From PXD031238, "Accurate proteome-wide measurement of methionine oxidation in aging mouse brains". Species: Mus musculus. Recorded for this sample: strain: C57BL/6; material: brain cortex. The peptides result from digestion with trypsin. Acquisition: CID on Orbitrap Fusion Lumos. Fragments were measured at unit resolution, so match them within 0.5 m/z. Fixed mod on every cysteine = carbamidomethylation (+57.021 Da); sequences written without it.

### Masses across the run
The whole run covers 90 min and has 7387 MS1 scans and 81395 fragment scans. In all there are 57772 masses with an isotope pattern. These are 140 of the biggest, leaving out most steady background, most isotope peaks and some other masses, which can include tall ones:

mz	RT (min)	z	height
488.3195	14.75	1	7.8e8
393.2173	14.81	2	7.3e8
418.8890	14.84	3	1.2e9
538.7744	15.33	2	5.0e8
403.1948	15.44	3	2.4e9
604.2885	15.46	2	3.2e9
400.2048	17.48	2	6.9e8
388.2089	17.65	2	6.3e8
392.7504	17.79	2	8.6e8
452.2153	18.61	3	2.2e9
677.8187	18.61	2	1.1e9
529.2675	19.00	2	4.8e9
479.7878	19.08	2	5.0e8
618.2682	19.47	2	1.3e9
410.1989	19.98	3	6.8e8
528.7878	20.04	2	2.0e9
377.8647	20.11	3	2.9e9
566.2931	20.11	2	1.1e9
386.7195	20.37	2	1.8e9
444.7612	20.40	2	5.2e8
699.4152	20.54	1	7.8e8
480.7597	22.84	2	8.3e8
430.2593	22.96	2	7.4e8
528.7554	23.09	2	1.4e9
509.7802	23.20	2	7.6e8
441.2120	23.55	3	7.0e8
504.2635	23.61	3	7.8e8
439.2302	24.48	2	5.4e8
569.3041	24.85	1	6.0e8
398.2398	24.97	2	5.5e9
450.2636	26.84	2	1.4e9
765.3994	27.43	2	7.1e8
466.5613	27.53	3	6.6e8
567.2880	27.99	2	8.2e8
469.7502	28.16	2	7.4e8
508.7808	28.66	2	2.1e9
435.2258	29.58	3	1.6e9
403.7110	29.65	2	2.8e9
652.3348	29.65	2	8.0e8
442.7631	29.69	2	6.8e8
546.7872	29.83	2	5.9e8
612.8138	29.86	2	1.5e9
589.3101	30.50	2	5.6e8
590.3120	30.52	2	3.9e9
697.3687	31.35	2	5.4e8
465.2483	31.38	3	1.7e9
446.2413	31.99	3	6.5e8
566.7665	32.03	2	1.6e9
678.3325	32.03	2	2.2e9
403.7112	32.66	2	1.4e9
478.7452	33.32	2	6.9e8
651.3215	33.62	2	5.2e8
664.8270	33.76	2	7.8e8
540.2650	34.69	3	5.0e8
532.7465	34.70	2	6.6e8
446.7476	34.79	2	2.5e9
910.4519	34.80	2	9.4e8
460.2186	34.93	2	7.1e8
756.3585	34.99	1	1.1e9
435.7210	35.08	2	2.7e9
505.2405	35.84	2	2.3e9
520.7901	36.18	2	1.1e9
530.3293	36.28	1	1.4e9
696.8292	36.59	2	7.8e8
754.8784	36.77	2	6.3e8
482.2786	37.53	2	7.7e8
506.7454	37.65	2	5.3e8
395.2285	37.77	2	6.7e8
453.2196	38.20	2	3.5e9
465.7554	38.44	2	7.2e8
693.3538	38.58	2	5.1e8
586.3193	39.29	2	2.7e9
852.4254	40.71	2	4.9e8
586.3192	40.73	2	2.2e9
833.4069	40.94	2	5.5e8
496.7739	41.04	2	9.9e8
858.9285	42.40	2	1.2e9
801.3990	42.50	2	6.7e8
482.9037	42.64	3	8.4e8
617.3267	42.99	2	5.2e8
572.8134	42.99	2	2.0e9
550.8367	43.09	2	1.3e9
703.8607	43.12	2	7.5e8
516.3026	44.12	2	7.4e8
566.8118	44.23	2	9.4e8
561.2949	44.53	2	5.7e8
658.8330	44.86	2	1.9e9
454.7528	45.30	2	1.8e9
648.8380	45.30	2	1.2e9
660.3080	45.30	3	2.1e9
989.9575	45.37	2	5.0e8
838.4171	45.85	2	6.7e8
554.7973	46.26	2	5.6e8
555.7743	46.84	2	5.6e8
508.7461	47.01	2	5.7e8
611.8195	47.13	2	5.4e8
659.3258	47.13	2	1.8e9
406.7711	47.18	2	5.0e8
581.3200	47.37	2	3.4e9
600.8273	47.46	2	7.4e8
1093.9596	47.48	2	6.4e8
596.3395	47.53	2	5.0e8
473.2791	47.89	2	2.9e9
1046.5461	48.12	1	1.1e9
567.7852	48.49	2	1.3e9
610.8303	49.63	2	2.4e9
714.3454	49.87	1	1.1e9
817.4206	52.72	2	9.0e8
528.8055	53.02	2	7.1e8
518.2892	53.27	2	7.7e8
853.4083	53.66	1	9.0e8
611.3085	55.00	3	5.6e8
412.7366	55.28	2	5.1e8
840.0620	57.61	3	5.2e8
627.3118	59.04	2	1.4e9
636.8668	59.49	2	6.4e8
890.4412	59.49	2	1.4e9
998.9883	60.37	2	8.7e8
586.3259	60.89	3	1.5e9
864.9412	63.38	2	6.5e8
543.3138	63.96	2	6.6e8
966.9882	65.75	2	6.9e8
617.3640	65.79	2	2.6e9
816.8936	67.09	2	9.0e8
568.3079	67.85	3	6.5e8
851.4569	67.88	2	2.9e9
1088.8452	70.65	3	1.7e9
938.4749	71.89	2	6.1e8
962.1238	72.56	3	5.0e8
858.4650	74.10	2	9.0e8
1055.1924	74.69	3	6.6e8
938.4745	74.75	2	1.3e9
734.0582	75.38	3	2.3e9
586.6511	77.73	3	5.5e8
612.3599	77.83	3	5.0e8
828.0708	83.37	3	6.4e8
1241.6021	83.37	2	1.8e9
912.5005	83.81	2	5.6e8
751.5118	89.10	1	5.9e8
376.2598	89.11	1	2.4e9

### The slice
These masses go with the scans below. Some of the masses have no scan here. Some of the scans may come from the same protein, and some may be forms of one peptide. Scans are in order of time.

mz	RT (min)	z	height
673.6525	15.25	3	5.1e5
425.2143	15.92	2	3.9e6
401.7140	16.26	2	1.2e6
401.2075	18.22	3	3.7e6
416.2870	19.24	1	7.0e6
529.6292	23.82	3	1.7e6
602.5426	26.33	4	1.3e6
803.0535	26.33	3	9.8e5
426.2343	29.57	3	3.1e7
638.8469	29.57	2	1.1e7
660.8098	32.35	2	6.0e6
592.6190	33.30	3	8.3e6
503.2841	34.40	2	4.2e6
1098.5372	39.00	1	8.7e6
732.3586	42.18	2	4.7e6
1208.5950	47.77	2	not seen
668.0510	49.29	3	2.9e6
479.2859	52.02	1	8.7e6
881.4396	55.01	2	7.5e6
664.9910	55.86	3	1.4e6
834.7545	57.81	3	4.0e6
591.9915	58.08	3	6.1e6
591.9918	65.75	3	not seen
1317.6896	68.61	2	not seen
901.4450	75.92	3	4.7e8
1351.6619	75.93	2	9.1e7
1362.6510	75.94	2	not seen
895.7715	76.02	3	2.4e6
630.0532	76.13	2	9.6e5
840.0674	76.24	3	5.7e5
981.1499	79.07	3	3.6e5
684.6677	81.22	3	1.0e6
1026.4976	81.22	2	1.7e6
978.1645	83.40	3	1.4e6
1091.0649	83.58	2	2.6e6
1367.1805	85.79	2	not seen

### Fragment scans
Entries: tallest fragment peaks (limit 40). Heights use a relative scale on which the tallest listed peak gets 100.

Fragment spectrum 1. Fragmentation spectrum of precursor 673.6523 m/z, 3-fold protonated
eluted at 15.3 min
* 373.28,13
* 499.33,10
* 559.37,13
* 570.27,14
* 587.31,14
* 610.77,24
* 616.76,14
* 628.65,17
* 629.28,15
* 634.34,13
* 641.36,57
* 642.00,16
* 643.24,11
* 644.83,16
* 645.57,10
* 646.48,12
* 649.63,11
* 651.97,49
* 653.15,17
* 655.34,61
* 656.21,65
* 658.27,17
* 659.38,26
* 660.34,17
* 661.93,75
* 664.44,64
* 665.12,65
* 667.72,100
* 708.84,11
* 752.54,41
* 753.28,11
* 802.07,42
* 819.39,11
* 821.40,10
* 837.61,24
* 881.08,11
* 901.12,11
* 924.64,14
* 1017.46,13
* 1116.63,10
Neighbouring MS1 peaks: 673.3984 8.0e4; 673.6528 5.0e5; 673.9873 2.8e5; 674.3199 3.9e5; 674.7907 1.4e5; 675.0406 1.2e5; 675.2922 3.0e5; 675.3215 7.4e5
Marked peaks:
752.54 b17++
642.00 b15-H2O++
570.27 y6
Best candidate: GNSSAVSKPDAGAGTM(+15.99)GSAHAK via the M+2 peak
Conf.: speculative
Not ruled out: GEQGFMGNTGPSGAVGDRGPK, speculative

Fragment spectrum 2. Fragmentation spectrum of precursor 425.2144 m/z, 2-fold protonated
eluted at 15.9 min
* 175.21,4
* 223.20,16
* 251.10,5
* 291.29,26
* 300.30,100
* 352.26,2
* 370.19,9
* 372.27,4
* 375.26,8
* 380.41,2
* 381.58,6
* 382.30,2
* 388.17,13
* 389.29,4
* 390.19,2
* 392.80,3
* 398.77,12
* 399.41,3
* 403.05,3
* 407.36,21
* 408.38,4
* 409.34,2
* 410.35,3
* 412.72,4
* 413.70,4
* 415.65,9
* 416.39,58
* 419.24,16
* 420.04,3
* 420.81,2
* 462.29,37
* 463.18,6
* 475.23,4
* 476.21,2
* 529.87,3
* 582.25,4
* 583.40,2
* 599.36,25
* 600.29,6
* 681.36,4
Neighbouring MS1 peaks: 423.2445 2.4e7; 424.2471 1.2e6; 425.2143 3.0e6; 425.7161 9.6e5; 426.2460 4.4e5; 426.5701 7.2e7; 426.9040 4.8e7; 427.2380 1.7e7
Marked peaks:
300.30 y5++
416.39 prec-H2O++
462.29 y4
291.29 y5-H2O++
599.36 y5
223.20 a2
388.17 b3
370.19 b3-H2O
375.26 y3
463.18 y4 isotope
600.29 y5 isotope
251.10 b2
475.23 b4
389.29 b3 isotope
175.21 y1
Best candidate: SYHSSLR
Conf.: firm

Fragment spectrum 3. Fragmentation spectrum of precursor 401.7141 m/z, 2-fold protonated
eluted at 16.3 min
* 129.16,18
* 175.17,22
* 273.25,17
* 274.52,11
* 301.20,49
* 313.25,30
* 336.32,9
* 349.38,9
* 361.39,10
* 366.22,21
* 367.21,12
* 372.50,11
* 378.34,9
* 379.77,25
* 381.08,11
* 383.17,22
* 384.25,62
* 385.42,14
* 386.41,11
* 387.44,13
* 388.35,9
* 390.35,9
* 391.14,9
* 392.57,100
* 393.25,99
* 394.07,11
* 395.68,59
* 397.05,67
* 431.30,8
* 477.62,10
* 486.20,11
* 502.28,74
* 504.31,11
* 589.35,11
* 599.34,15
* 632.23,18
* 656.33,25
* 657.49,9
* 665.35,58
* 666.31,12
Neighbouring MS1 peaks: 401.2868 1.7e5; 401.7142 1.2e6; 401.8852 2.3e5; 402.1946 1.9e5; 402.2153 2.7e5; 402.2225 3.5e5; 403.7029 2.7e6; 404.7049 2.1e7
Marked peaks:
392.57 prec-H2O++
502.28 y5
665.35 y6
301.20 b2
656.33 b6
129.16 y1-H2O
273.25 a2
599.34 b5
666.31 y6 isotope
486.20 b4
657.49 b6 isotope
431.30 y4
Best candidate: HYANIGK
Conf.: firm

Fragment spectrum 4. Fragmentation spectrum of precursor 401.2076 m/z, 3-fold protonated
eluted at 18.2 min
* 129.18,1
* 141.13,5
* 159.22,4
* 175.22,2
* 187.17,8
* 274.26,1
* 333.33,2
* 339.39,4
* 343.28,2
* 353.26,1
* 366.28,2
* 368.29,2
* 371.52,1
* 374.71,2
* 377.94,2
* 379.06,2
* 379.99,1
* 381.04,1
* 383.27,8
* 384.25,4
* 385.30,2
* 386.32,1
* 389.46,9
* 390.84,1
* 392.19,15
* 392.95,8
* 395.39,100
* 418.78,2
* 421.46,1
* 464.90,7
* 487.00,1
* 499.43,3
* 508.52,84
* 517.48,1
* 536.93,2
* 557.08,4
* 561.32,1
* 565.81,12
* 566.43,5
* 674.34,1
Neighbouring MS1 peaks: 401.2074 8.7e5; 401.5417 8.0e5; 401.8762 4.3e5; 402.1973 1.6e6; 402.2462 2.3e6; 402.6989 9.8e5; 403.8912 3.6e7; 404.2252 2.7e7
Marked peaks:
395.39 prec-H2O+++
508.52 y8++
565.81 y9++
389.46 b7++
187.17 b2
464.90 y7++
159.22 a2
339.39 y8+++
175.22 y1
Best candidate: ADSSRPYLHR
Conf.: firm

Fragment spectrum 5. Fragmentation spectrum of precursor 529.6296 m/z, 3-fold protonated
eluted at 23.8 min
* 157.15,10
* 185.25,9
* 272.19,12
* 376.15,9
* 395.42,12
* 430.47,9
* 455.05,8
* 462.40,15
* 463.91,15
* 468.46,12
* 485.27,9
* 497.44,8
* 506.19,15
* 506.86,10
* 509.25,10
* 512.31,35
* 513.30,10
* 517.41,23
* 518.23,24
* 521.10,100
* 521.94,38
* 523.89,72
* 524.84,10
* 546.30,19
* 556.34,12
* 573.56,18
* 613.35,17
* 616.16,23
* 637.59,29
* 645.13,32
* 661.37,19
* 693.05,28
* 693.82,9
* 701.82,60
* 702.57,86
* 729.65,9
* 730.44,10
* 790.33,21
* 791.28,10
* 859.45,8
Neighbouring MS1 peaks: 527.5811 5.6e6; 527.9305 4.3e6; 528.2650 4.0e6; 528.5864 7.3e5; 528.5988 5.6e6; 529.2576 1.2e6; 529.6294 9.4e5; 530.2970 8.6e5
Marked peaks:
521.10 b9++
523.89 prec-H2O+++
701.82 y13++
512.31 b9-H2O++
637.59 y12++
790.33 y8
661.37 y7
546.30 y6
573.56 y11++
506.19 y14+++
463.91 b8++
272.19 y3-NH3
556.34 b5
468.46 y13+++
791.28 y8 isotope
157.15 a2
376.15 y4
185.25 b2
Best candidate: AIEKNLKEDGISAAK
Conf.: firm

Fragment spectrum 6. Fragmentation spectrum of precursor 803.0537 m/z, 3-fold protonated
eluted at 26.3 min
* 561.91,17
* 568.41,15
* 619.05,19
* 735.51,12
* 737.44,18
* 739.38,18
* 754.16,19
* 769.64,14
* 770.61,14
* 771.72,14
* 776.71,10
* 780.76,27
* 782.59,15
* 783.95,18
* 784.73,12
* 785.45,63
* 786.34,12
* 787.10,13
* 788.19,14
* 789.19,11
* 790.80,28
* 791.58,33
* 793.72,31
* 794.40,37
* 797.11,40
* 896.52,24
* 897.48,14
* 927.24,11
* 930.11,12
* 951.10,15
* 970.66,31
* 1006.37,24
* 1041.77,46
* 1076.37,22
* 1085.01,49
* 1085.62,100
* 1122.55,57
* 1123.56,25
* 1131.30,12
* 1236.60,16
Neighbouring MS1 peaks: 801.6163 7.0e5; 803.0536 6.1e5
Marked peaks:
1122.55 y10
1085.01 y22++
1041.77 y21++
797.11 prec-H2O+++
970.66 y19++
1123.56 y10 isotope
1006.37 y20++
896.52 y8
783.95 y15++
561.91 y10++
1236.60 y11
897.48 y8 isotope
769.64 y23+++
930.11 b19++
1131.30 b23++
927.24 y18++
Best candidate: THSAASGTQGSSVNPEPLHSSLDK
Conf.: good

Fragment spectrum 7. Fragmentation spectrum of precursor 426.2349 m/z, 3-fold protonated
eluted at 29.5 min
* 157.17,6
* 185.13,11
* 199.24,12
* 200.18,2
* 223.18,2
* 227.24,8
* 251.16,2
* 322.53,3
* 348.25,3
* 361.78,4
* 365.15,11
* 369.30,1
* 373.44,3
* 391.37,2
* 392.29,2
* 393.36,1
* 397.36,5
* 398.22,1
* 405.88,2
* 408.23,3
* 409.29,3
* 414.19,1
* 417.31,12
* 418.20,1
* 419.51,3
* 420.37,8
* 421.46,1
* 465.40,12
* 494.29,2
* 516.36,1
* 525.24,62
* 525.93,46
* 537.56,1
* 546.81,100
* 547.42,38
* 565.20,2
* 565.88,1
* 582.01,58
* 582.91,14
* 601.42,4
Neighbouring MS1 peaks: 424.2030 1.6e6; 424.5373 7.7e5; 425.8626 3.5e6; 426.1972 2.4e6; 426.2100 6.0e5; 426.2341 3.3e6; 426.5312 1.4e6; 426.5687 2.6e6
Marked peaks:
546.81 y9++
582.01 y10++
547.42 y4
465.40 y8++
185.13 b2
420.37 prec-H2O+++
373.44 y6++
348.25 b3
494.29 b9++
Best candidate: LAYAITPEKDR
Conf.: firm

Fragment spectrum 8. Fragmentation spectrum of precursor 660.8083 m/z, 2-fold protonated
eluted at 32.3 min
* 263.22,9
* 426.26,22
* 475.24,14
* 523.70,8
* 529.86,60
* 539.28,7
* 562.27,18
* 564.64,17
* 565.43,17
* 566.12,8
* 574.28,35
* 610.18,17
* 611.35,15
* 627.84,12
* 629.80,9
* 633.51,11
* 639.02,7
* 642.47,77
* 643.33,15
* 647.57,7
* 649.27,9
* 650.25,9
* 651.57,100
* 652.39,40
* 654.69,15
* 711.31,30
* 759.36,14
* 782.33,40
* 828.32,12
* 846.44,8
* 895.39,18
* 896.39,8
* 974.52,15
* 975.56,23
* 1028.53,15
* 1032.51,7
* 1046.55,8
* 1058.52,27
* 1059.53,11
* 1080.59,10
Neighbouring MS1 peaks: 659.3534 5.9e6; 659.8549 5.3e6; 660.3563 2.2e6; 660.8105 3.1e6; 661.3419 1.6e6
Marked peaks:
426.26 b3
562.27 y5
610.18 b5 or y10++
475.24 y4
263.22 b2
539.28 b4
Best candidate: VYYLAM(+15.99)SGENR via the M+2 peak
Conf.: tentative

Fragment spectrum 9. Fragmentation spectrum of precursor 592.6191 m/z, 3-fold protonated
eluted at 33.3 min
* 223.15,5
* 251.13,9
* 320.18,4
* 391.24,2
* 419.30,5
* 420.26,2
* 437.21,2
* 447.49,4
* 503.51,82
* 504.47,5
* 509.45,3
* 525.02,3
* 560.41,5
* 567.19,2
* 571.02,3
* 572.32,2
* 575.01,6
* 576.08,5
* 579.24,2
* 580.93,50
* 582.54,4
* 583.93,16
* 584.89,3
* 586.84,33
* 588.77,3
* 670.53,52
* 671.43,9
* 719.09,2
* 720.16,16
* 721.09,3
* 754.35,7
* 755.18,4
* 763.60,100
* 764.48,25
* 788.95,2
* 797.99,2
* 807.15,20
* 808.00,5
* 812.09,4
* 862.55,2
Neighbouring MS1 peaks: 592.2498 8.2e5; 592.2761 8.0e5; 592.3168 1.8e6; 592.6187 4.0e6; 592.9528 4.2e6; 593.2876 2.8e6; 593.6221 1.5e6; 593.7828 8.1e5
Marked peaks:
763.60 y14++
670.53 y12++
586.84 prec-H2O+++
807.15 y15++
720.16 y13++
251.13 b2
419.30 b4-H2O
223.15 a2
560.41 y10++
320.18 b3-H2O
509.45 y14+++
525.02 y9++
588.77 y11++
862.55 y7
420.26 b4-H2O isotope
437.21 b4
Best candidate: YSSVYGASVSDEDLKR
Conf.: firm

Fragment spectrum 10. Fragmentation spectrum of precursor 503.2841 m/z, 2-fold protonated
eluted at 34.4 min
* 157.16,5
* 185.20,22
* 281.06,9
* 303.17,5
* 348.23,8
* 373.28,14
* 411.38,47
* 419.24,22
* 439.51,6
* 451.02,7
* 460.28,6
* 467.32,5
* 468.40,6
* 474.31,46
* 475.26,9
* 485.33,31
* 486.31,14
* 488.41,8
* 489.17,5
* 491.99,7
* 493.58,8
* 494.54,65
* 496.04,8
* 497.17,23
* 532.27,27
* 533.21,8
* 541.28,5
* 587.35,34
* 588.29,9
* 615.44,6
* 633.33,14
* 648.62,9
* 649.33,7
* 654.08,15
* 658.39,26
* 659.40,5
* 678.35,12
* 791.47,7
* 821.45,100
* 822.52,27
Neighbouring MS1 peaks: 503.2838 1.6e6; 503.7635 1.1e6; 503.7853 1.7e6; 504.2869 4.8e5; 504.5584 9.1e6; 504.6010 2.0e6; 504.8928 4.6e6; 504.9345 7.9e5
Against scan 7, the neutral mass is about 271.13 Da lighter. Recurring here: scan 7's b2 and b3. Shifted by that mass, divided by the ion's charge: that scan's y9++ to 411.38 (y7++ here).
Marked peaks:
821.45 y7
494.54 prec-H2O++
411.38 y7++
474.31 y4
587.35 y5
532.27 b5
822.52 y7 isotope
658.39 y6
185.20 b2
419.24 b4
373.28 y3
633.33 b6
588.29 y5 isotope
475.26 y4 isotope
348.23 b3
533.21 b5 isotope
615.44 b6-H2O
659.40 y6 isotope
157.16 a2
Best candidate: LAYAITPEK
Conf.: firm

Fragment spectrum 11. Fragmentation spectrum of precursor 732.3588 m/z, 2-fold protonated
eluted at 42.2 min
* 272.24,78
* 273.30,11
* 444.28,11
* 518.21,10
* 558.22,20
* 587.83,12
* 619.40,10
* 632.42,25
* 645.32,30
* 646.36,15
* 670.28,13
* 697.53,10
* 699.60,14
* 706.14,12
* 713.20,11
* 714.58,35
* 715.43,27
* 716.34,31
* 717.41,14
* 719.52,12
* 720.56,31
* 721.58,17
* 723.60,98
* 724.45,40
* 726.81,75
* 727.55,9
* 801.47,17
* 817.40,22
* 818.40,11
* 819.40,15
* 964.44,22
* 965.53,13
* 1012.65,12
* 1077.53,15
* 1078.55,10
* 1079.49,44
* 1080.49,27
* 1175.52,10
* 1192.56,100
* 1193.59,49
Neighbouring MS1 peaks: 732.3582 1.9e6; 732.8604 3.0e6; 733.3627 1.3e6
Marked peaks:
1192.56 y11
723.60 prec-H2O++
272.24 y2 or b3
1193.59 y11 isotope
1079.49 y10
716.34 y7
645.32 y6
1080.49 y10 isotope
632.42 y12++
964.44 y9
817.40 y8
558.22 y5
801.47 b8-H2O
1077.53 b11
819.40 b8
646.36 y6 isotope
717.41 y7 isotope
965.53 y9 isotope
587.83 y11-H2O++
444.28 y4
818.40 y8 isotope
619.40 a6
1078.55 b11 isotope
1175.52 b12-NH3 or y11-NH3
Best candidate: TVAIDFTASNGDPR
Conf.: firm

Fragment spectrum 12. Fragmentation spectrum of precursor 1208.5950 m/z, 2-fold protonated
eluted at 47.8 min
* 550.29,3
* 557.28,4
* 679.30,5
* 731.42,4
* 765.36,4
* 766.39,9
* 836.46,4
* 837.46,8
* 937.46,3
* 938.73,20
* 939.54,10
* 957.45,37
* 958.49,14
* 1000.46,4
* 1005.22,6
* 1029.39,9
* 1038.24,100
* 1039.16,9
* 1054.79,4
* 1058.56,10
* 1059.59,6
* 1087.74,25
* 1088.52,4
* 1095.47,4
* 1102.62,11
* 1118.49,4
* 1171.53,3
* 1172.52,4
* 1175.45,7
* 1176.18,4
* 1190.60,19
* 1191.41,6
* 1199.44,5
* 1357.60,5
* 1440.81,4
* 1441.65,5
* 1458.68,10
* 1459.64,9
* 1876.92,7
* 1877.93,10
Marked peaks:
957.45 y9
958.49 y9 isotope
1058.56 y10
1059.59 y10 isotope
557.28 y5
765.36 b7
731.42 y7
1171.53 y11
Best candidate: LQVPTPEEM(+15.99)SNLTPESSPELAK via the M+3 peak
Conf.: tentative
Not ruled out: LQVPTPEEM(+15.99)SN(+0.98)LTPESSPELAK via the M+2 peak, speculative

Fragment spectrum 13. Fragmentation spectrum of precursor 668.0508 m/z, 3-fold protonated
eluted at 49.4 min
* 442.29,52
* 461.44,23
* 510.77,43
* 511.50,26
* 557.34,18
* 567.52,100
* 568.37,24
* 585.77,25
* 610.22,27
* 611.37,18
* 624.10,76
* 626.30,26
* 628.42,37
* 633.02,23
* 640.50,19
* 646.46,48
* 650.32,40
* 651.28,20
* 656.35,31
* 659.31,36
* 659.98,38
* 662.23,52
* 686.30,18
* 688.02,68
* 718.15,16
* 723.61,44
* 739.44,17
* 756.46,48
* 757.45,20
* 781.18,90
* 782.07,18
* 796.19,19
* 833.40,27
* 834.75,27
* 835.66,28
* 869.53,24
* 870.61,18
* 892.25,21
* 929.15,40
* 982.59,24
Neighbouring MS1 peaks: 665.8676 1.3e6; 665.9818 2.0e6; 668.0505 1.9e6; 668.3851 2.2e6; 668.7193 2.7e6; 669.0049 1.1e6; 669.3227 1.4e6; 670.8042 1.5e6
Marked peaks:
442.29 y4
756.46 y7
628.42 y6
659.31 y12++
869.53 y8
982.59 y9
757.45 y7 isotope
557.34 y5
739.44 y7-NH3
Best candidate: M(+15.99)ALTLHHVVLLQADPVVK via the M+2 peak
Conf.: good

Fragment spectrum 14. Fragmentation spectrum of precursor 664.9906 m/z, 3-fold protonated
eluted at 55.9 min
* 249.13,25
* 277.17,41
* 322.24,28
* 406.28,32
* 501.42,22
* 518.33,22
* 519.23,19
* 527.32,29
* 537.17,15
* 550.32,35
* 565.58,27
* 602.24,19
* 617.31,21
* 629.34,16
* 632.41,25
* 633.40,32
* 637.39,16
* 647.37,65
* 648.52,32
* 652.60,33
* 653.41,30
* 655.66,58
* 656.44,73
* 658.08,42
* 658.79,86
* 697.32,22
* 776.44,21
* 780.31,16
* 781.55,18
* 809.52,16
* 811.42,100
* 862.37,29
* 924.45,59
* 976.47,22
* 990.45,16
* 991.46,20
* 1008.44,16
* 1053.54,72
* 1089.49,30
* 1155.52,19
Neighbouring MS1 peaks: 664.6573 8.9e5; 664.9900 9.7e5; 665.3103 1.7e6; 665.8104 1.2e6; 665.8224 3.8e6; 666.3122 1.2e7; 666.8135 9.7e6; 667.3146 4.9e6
Marked peaks:
811.42 b7
656.44 y11++
1053.54 y9
652.60 y6
406.28 b7++
527.32 y9++
518.33 y9-H2O++ or y13+++
780.31 y7
537.17 y5
Best candidate: ETIPKLEECIQDEFGGK
Conf.: firm

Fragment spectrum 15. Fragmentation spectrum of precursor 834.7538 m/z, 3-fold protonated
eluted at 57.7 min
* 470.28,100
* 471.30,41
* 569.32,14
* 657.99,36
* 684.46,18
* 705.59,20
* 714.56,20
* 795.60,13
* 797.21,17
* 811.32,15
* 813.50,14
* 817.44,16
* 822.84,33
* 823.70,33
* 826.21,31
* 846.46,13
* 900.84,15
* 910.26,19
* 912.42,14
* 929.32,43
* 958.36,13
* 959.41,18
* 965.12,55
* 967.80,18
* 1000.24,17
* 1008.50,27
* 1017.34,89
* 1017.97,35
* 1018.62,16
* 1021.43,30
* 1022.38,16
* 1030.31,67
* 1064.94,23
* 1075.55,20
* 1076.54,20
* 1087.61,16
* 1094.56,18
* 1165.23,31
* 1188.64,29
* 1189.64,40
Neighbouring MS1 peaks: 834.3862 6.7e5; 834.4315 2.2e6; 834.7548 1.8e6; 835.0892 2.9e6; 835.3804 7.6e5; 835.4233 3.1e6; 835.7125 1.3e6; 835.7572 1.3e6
Marked peaks:
470.28 y4
1017.34 b19++
471.30 y4 isotope
657.99 y13++
1188.64 b10
714.56 y14++
705.59 y14-H2O++
1075.55 b9
910.26 b17++
967.80 y18++ or b18++
684.46 y6
817.44 b15++
811.32 b7
569.32 y5 or b5
912.42 b8
846.46 y16++
Best candidate: QAQLQELTYLN(+0.98)GGSENADVPVVR
Conf.: fair
Not ruled out: QAQLQELTYLNGGSEN(+0.98)ADVPVVR, speculative

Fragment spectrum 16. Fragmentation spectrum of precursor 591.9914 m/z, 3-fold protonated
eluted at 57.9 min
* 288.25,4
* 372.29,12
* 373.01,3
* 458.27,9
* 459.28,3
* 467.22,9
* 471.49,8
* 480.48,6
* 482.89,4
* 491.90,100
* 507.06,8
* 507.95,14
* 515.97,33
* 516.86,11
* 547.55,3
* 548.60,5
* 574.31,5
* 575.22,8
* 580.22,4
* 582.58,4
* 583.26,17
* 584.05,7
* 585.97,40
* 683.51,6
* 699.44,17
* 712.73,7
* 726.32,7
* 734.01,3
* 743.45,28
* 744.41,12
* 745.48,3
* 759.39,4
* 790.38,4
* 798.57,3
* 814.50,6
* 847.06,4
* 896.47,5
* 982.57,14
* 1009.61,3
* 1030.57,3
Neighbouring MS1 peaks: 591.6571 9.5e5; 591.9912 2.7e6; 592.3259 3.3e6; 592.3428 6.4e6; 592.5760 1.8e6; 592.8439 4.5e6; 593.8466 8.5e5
Marked peaks:
585.97 prec-H2O+++
515.97 y10++
743.45 b6
507.95 b9++
372.29 b3
744.41 b6 isotope
575.22 y5
726.32 b6-NH3
480.48 y9++
814.50 b7
759.39 y7
288.25 y5++
1030.57 y10
Best candidate: ELEKENASLALSLVEK via the M+1 peak
Conf.: speculative

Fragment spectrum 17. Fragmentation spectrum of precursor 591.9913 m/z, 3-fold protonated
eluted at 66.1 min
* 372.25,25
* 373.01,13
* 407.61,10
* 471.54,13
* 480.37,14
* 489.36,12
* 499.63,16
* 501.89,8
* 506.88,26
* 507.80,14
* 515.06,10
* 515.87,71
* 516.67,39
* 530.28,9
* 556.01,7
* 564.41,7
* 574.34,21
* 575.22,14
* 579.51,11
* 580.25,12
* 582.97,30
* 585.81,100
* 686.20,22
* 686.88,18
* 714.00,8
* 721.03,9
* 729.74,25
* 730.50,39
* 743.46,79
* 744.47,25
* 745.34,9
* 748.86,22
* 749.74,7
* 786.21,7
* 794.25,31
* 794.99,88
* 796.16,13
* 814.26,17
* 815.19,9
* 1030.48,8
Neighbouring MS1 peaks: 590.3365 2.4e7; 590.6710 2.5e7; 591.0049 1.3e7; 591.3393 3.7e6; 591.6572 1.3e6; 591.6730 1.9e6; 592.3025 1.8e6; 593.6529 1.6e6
Marked peaks: none
Best candidate: unassigned

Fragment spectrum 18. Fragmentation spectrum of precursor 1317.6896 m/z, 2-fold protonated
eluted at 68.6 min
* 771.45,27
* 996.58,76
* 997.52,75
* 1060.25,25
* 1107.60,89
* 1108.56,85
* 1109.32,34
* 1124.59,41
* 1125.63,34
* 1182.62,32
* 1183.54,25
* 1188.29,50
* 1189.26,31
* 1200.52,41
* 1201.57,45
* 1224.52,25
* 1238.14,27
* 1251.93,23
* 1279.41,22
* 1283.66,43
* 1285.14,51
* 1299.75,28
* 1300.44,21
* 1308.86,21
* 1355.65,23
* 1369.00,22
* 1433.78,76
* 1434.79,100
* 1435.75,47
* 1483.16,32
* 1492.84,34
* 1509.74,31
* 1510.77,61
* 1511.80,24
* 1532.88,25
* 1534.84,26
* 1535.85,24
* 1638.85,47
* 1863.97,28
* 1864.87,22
Marked peaks:
1107.60 y10-NH3
996.58 y9
1433.78 y13
1124.59 y10
1200.52 b13
1125.63 y10 isotope
1509.74 b16
1863.97 y17
771.45 y7
1534.84 y14
1535.85 y14 isotope
1864.87 y17 isotope
Best candidate: GSGLVGALDEAETPLVQPQPELEVGK via the M+1 peak
Conf.: speculative
Not ruled out: GSGLVGALDEAETPLVQ(+0.98)PQPELEVGK, speculative

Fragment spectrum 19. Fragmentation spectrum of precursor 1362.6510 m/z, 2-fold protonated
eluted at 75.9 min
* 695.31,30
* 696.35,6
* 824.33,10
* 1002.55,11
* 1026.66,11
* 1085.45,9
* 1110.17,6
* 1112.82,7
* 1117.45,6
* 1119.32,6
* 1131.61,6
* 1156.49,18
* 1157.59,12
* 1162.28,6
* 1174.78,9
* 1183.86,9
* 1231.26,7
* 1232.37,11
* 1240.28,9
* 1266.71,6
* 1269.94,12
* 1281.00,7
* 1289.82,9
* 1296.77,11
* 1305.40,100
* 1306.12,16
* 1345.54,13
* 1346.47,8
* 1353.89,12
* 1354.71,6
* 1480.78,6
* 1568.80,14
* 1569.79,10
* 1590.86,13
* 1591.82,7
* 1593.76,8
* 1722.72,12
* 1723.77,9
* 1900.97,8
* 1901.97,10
Marked peaks: none
Best candidate: no reliable match

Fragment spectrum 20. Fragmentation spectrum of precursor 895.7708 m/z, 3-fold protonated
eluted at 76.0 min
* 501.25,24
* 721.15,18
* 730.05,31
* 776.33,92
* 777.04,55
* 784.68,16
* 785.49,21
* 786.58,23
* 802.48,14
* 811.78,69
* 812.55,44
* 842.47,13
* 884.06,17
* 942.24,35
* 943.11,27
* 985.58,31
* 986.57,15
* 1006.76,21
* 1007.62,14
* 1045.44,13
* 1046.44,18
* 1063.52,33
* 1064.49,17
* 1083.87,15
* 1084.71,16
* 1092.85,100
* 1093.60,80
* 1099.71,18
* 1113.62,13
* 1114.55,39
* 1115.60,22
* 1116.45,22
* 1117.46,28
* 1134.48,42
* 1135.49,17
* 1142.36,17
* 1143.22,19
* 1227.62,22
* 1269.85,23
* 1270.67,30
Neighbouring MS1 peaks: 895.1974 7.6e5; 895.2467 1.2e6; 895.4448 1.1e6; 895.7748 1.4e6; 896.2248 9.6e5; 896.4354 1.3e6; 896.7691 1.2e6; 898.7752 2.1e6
Marked peaks:
1092.85 y21++
776.33 y14++
811.78 y15++
1134.48 b12
1114.55 y10
1063.52 b11
730.05 b15++
985.58 y9
1117.46 b12-NH3
501.25 b5
786.58 b16++
1227.62 y11
1115.60 y10 isotope
1046.44 b11-NH3
1099.71 b22++
1135.49 b12 isotope
986.57 y9 isotope
802.48 b8
1045.44 b11-H2O
Best candidate: DATNVGDEGGFAPNILEN(-17.03)SEALELVK
Conf.: speculative

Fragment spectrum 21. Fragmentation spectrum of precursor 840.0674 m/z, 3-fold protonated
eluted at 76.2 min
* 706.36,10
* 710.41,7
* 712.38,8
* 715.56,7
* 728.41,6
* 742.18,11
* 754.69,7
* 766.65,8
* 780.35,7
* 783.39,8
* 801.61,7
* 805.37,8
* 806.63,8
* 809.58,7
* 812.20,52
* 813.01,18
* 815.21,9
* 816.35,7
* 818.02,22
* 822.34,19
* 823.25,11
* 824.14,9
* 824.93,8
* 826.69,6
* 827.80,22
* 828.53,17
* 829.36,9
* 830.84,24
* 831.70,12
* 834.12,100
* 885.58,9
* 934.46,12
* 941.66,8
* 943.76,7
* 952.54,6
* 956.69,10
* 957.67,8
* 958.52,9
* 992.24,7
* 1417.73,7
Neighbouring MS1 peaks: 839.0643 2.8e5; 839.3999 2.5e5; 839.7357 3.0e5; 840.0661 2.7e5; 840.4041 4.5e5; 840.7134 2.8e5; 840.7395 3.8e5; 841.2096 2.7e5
Marked peaks:
783.39 y8
712.38 y7
941.66 y10
809.58 y16++
Best candidate: QQMHM(+15.99)LLEEAFSLASAGHAGQSR via the M+3 peak
Conf.: speculative
Not ruled out: QQM(+15.99)HMLLEEAFSLASAGHAGQSR via the M+3 peak, speculative

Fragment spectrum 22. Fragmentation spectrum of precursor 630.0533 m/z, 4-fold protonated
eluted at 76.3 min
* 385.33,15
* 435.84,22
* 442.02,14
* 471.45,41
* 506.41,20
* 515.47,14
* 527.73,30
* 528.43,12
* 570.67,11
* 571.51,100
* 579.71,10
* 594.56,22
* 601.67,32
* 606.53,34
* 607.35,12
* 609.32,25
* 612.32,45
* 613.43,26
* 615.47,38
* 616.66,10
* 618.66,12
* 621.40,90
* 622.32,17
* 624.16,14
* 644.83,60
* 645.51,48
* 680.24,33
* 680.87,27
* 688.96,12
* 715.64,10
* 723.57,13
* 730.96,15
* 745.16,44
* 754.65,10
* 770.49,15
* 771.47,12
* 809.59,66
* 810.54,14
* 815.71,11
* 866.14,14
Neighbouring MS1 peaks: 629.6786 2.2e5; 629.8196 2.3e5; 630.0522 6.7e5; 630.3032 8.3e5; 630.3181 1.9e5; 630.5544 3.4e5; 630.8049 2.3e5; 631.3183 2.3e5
Marked peaks:
571.51 y12++
809.59 y16++
644.83 y13++
745.16 y15++
471.45 y10++
615.47 y18+++
680.24 y14++
527.73 y11++
435.84 y9++
866.14 y17++
Best candidate: QQMHM(+15.99)LLEEAFSLASAGHAGQSR via the M+2 peak
Conf.: tentative
Not ruled out: QQM(+15.99)HMLLEEAFSLASAGHAGQSR via the M+2 peak, tentative

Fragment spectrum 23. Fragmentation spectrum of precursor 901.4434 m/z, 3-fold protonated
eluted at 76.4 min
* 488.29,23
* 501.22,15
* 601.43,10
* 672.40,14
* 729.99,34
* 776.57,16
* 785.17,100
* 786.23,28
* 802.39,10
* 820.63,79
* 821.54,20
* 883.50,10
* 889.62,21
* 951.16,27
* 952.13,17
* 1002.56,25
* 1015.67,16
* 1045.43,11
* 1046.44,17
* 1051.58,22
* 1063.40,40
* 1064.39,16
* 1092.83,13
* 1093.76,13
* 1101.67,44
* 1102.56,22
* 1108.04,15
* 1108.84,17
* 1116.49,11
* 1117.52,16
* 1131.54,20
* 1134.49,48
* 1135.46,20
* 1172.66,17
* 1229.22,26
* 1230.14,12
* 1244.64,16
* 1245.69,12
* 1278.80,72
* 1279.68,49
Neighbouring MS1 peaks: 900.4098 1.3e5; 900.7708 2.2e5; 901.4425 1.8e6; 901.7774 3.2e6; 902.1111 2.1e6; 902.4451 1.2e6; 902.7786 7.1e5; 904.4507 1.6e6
Marked peaks:
785.17 y14++
820.63 y15++
1278.80 b25++
1134.49 b12
1101.67 y21++
1063.40 b11
729.99 b15++
951.16 y18++
1229.22 b24++
1002.56 y9
488.29 y4
1051.58 b21++
1135.46 b12 isotope
1131.54 y10
1046.44 b11-NH3
1172.66 b23++
1244.64 y11
1015.67 y19++
1064.39 b11 isotope
1117.52 b12-NH3
501.22 b5
1108.04 b22++
672.40 y6
1245.69 y11 isotope
1116.49 b12-H2O
1045.43 b11-H2O
802.39 b8
601.43 y5
Best candidate: DATNVGDEGGFAPNILENSEALELVK
Conf.: good

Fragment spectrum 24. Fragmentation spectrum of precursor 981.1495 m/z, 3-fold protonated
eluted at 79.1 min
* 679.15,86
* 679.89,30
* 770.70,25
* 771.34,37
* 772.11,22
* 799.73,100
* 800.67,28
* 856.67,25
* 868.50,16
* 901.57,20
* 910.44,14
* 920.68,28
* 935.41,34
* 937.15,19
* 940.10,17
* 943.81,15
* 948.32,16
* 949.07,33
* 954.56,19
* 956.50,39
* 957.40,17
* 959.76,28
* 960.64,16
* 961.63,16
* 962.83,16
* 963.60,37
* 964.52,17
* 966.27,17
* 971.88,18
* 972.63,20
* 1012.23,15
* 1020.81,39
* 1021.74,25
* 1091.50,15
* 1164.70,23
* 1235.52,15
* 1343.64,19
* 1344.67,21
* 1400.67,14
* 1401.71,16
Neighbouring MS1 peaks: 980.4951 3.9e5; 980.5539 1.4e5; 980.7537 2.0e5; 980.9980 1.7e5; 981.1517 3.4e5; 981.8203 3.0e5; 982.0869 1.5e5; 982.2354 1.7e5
Marked peaks:
799.73 y15++
679.15 y12++
1020.81 y19++
771.34 y14++
920.68 y17++
901.57 b8
1343.64 b12
1091.50 y9
1400.67 b13
Best candidate: LEEELSSLEAELGPSPPAPDVLEFTDR via the M+1 peak
Conf.: tentative

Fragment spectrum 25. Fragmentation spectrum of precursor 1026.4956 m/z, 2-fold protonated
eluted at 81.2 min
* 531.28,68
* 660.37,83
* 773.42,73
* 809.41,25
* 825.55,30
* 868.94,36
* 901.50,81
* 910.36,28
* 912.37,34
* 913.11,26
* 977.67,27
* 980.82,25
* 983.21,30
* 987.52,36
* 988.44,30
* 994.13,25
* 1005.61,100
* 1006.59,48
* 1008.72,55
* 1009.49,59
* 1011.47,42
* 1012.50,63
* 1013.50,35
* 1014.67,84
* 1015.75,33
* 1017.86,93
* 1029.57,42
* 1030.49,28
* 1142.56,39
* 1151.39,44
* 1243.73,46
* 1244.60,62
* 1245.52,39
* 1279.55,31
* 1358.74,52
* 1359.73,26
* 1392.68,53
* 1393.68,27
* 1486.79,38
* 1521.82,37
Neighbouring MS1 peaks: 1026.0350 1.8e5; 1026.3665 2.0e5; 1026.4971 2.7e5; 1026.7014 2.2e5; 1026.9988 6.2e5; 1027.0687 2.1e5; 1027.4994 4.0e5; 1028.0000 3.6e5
Marked peaks:
1017.86 prec-H2O++
660.37 y5
901.50 y7
773.42 y6
531.28 y4
1392.68 b12
1358.74 y11
1243.73 y10
1029.57 y8
1142.56 y9
1486.79 y12
1521.82 b13
868.94 y14++
1279.55 b11
825.55 y13++
910.36 b8
1030.49 y8 isotope
1393.68 b12 isotope
1359.73 y11 isotope
809.41 b7
Best candidate: DLSSYQDTIQQLENELR
Conf.: firm

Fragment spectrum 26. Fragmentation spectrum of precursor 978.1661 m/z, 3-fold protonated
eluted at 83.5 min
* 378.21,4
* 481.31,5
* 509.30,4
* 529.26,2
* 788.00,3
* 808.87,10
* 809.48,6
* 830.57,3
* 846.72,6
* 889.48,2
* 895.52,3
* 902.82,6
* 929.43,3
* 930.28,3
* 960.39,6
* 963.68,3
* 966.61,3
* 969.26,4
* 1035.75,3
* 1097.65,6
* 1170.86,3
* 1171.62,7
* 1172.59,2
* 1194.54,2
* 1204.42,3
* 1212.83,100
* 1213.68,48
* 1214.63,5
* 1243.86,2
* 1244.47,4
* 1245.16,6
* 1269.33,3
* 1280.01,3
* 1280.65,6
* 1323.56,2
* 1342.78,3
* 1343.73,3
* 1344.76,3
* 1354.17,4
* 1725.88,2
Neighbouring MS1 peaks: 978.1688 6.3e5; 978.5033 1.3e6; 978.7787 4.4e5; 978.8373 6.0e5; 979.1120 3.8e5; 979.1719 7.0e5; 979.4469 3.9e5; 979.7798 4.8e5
Marked peaks:
1212.83 y20++
808.87 y20+++
481.31 a4
969.26 b16++
509.30 b4
1269.33 y21++
1342.78 y22++
929.43 y23+++
1323.56 b11-H2O
Best candidate: FTFIPEQ(+0.98)SFDQLLQLQEITLHNNR
Conf.: speculative
Not ruled out: FTFIPEQSFDQ(+0.98)LLQLQEITLHNNR, speculative; FTFIPEQSFDQLLQ(+0.98)LQEITLHNNR, speculative; FTFIPEQSFDQLLQLQ(+0.98)EITLHNNR, speculative

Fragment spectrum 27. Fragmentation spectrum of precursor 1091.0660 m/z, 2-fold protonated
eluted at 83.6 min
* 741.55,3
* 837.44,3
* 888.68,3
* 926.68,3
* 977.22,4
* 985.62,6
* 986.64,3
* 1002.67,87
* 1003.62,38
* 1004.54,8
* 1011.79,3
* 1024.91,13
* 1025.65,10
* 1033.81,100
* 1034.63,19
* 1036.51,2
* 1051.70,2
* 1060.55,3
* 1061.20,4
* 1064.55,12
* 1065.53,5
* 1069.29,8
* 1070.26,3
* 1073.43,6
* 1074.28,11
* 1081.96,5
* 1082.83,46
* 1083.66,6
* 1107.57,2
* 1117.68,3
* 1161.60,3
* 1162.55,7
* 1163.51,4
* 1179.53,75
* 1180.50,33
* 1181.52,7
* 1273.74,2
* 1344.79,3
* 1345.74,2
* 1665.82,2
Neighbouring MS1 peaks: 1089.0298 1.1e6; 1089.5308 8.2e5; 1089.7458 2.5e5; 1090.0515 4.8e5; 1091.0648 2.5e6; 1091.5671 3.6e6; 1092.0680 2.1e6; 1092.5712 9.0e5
Marked peaks: none
Best candidate: unknown

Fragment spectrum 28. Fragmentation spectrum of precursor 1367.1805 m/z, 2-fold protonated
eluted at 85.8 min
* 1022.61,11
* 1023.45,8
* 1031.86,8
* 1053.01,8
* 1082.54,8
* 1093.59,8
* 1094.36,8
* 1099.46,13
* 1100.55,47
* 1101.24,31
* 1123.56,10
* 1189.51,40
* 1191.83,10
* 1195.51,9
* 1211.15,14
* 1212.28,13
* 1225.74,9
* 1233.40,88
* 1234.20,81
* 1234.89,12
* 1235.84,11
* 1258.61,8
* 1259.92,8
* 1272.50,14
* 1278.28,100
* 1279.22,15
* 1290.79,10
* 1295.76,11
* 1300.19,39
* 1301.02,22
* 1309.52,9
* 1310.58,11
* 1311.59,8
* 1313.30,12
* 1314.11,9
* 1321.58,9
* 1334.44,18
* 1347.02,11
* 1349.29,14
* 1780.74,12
Marked peaks:
1211.15 y22++
1310.58 b12
1022.61 y9
1309.52 y12
1311.59 b12 isotope
1023.45 y9 isotope
1093.59 y10
1082.54 b10
Best candidate: VVLDGEEVQIDILDTAGQEDYAAIR via the M+1 peak
Conf.: tentative

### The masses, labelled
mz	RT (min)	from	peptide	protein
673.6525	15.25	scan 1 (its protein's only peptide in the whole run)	GNSSAVSKPDAGAGTM(+15.99)GSAHAK via the M+2 peak (only a guess)	Armcx4, if the peptide is right (rests on one peptide)
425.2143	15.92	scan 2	SYHSSLR	Cacna1e
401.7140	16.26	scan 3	HYANIGK	Rmdn2
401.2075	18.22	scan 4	ADSSRPYLHR	Tsc1
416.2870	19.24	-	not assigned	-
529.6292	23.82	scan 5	AIEKNLKEDGISAAK	Gnao1
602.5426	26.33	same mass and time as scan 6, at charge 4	THSAASGTQGSSVNPEPLHSSLDK	Tsc1
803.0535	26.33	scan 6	THSAASGTQGSSVNPEPLHSSLDK	Tsc1
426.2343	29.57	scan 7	LAYAITPEKDR	Slc6a3
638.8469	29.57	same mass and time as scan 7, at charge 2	LAYAITPEKDR	Slc6a3
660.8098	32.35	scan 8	VYYLAM(+15.99)SGENR via the M+2 peak (uncertain)	Dpp8, if the peptide is right
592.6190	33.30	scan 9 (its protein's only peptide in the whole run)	YSSVYGASVSDEDLKR	Chchd3 (rests on one peptide)
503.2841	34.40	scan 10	LAYAITPEK	Slc6a3
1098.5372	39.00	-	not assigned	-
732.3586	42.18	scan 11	TVAIDFTASNGDPR	Cpne7 (or a close relative)
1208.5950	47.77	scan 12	LQVPTPEEM(+15.99)SNLTPESSPELAK via the M+3 peak (uncertain)	Brsk2
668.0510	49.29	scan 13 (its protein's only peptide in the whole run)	M(+15.99)ALTLHHVVLLQADPVVK via the M+2 peak	RIKEN cDNA D430041D05 gene (A0A2R8VKG2) (rests on one peptide)
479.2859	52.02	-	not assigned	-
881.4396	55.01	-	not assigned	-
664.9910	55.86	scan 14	ETIPKLEECIQDEFGGK	Rmdn2
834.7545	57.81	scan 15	QAQLQELTYLN(+0.98)GGSENADVPVVR (uncertain)	Khdrbs3, if the peptide is right
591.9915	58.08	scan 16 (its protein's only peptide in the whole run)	ELEKENASLALSLVEK via the M+1 peak (only a guess)	Cep250, if the peptide is right (rests on one peptide)
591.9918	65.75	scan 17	not assigned	-
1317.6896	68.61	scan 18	GSGLVGALDEAETPLVQPQPELEVGK via the M+1 peak (only a guess)	Cacna1e, if the peptide is right
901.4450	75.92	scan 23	DATNVGDEGGFAPNILENSEALELVK	Eno2
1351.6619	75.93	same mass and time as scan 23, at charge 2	DATNVGDEGGFAPNILENSEALELVK	Eno2
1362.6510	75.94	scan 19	not assigned	-
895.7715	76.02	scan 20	DATNVGDEGGFAPNILEN(-17.03)SEALELVK (only a guess)	Eno2, if the peptide is right
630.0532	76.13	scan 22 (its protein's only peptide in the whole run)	QQMHM(+15.99)LLEEAFSLASAGHAGQSR via the M+2 peak (site uncertain)	RIKEN cDNA D430041D05 gene (A0A2R8VKG2) (rests on one peptide)
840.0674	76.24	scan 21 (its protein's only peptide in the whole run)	QQMHM(+15.99)LLEEAFSLASAGHAGQSR via the M+3 peak (only a guess)	RIKEN cDNA D430041D05 gene (A0A2R8VKG2), if the peptide is right (rests on one peptide)
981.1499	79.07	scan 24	LEEELSSLEAELGPSPPAPDVLEFTDR via the M+1 peak (uncertain)	Vps51, if the peptide is right
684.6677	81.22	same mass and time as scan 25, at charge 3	DLSSYQDTIQQLENELR	Nefm
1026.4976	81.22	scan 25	DLSSYQDTIQQLENELR	Nefm
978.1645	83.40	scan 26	FTFIPEQ(+0.98)SFDQLLQLQEITLHNNR (only a guess)	Omg, if the peptide is right
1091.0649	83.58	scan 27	not assigned	-
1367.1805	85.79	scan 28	VVLDGEEVQIDILDTAGQEDYAAIR via the M+1 peak (only a guess)	Rala (or a close relative), if the peptide is right

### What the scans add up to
- Scans 3 and 14: 2 peptides of Regulator of microtubule dynamics protein 2 (Rmdn2, Q8BSE0). These scans cover residues 98-114 and 239-245 of its 410 residues.
- Scans 4 and 6: 2 peptides of Hamartin (Tsc1, Q9EP53). These scans cover residues 425-434 and 516-539 of its 1161 residues.
- Scans 7 and 10: 2 peptides of Sodium-dependent dopamine transporter (Slc6a3, Q61327). These scans cover residues 590-600 of its 619 residues.
- Scans 13 and 22: 2 peptides of RIKEN cDNA D430041D05 gene (D430041D05Rik, A0A2R8VKG2). These scans cover residues 1408-1425 and 1802-1824 of its 2099 residues. Scan 21 may belong here too.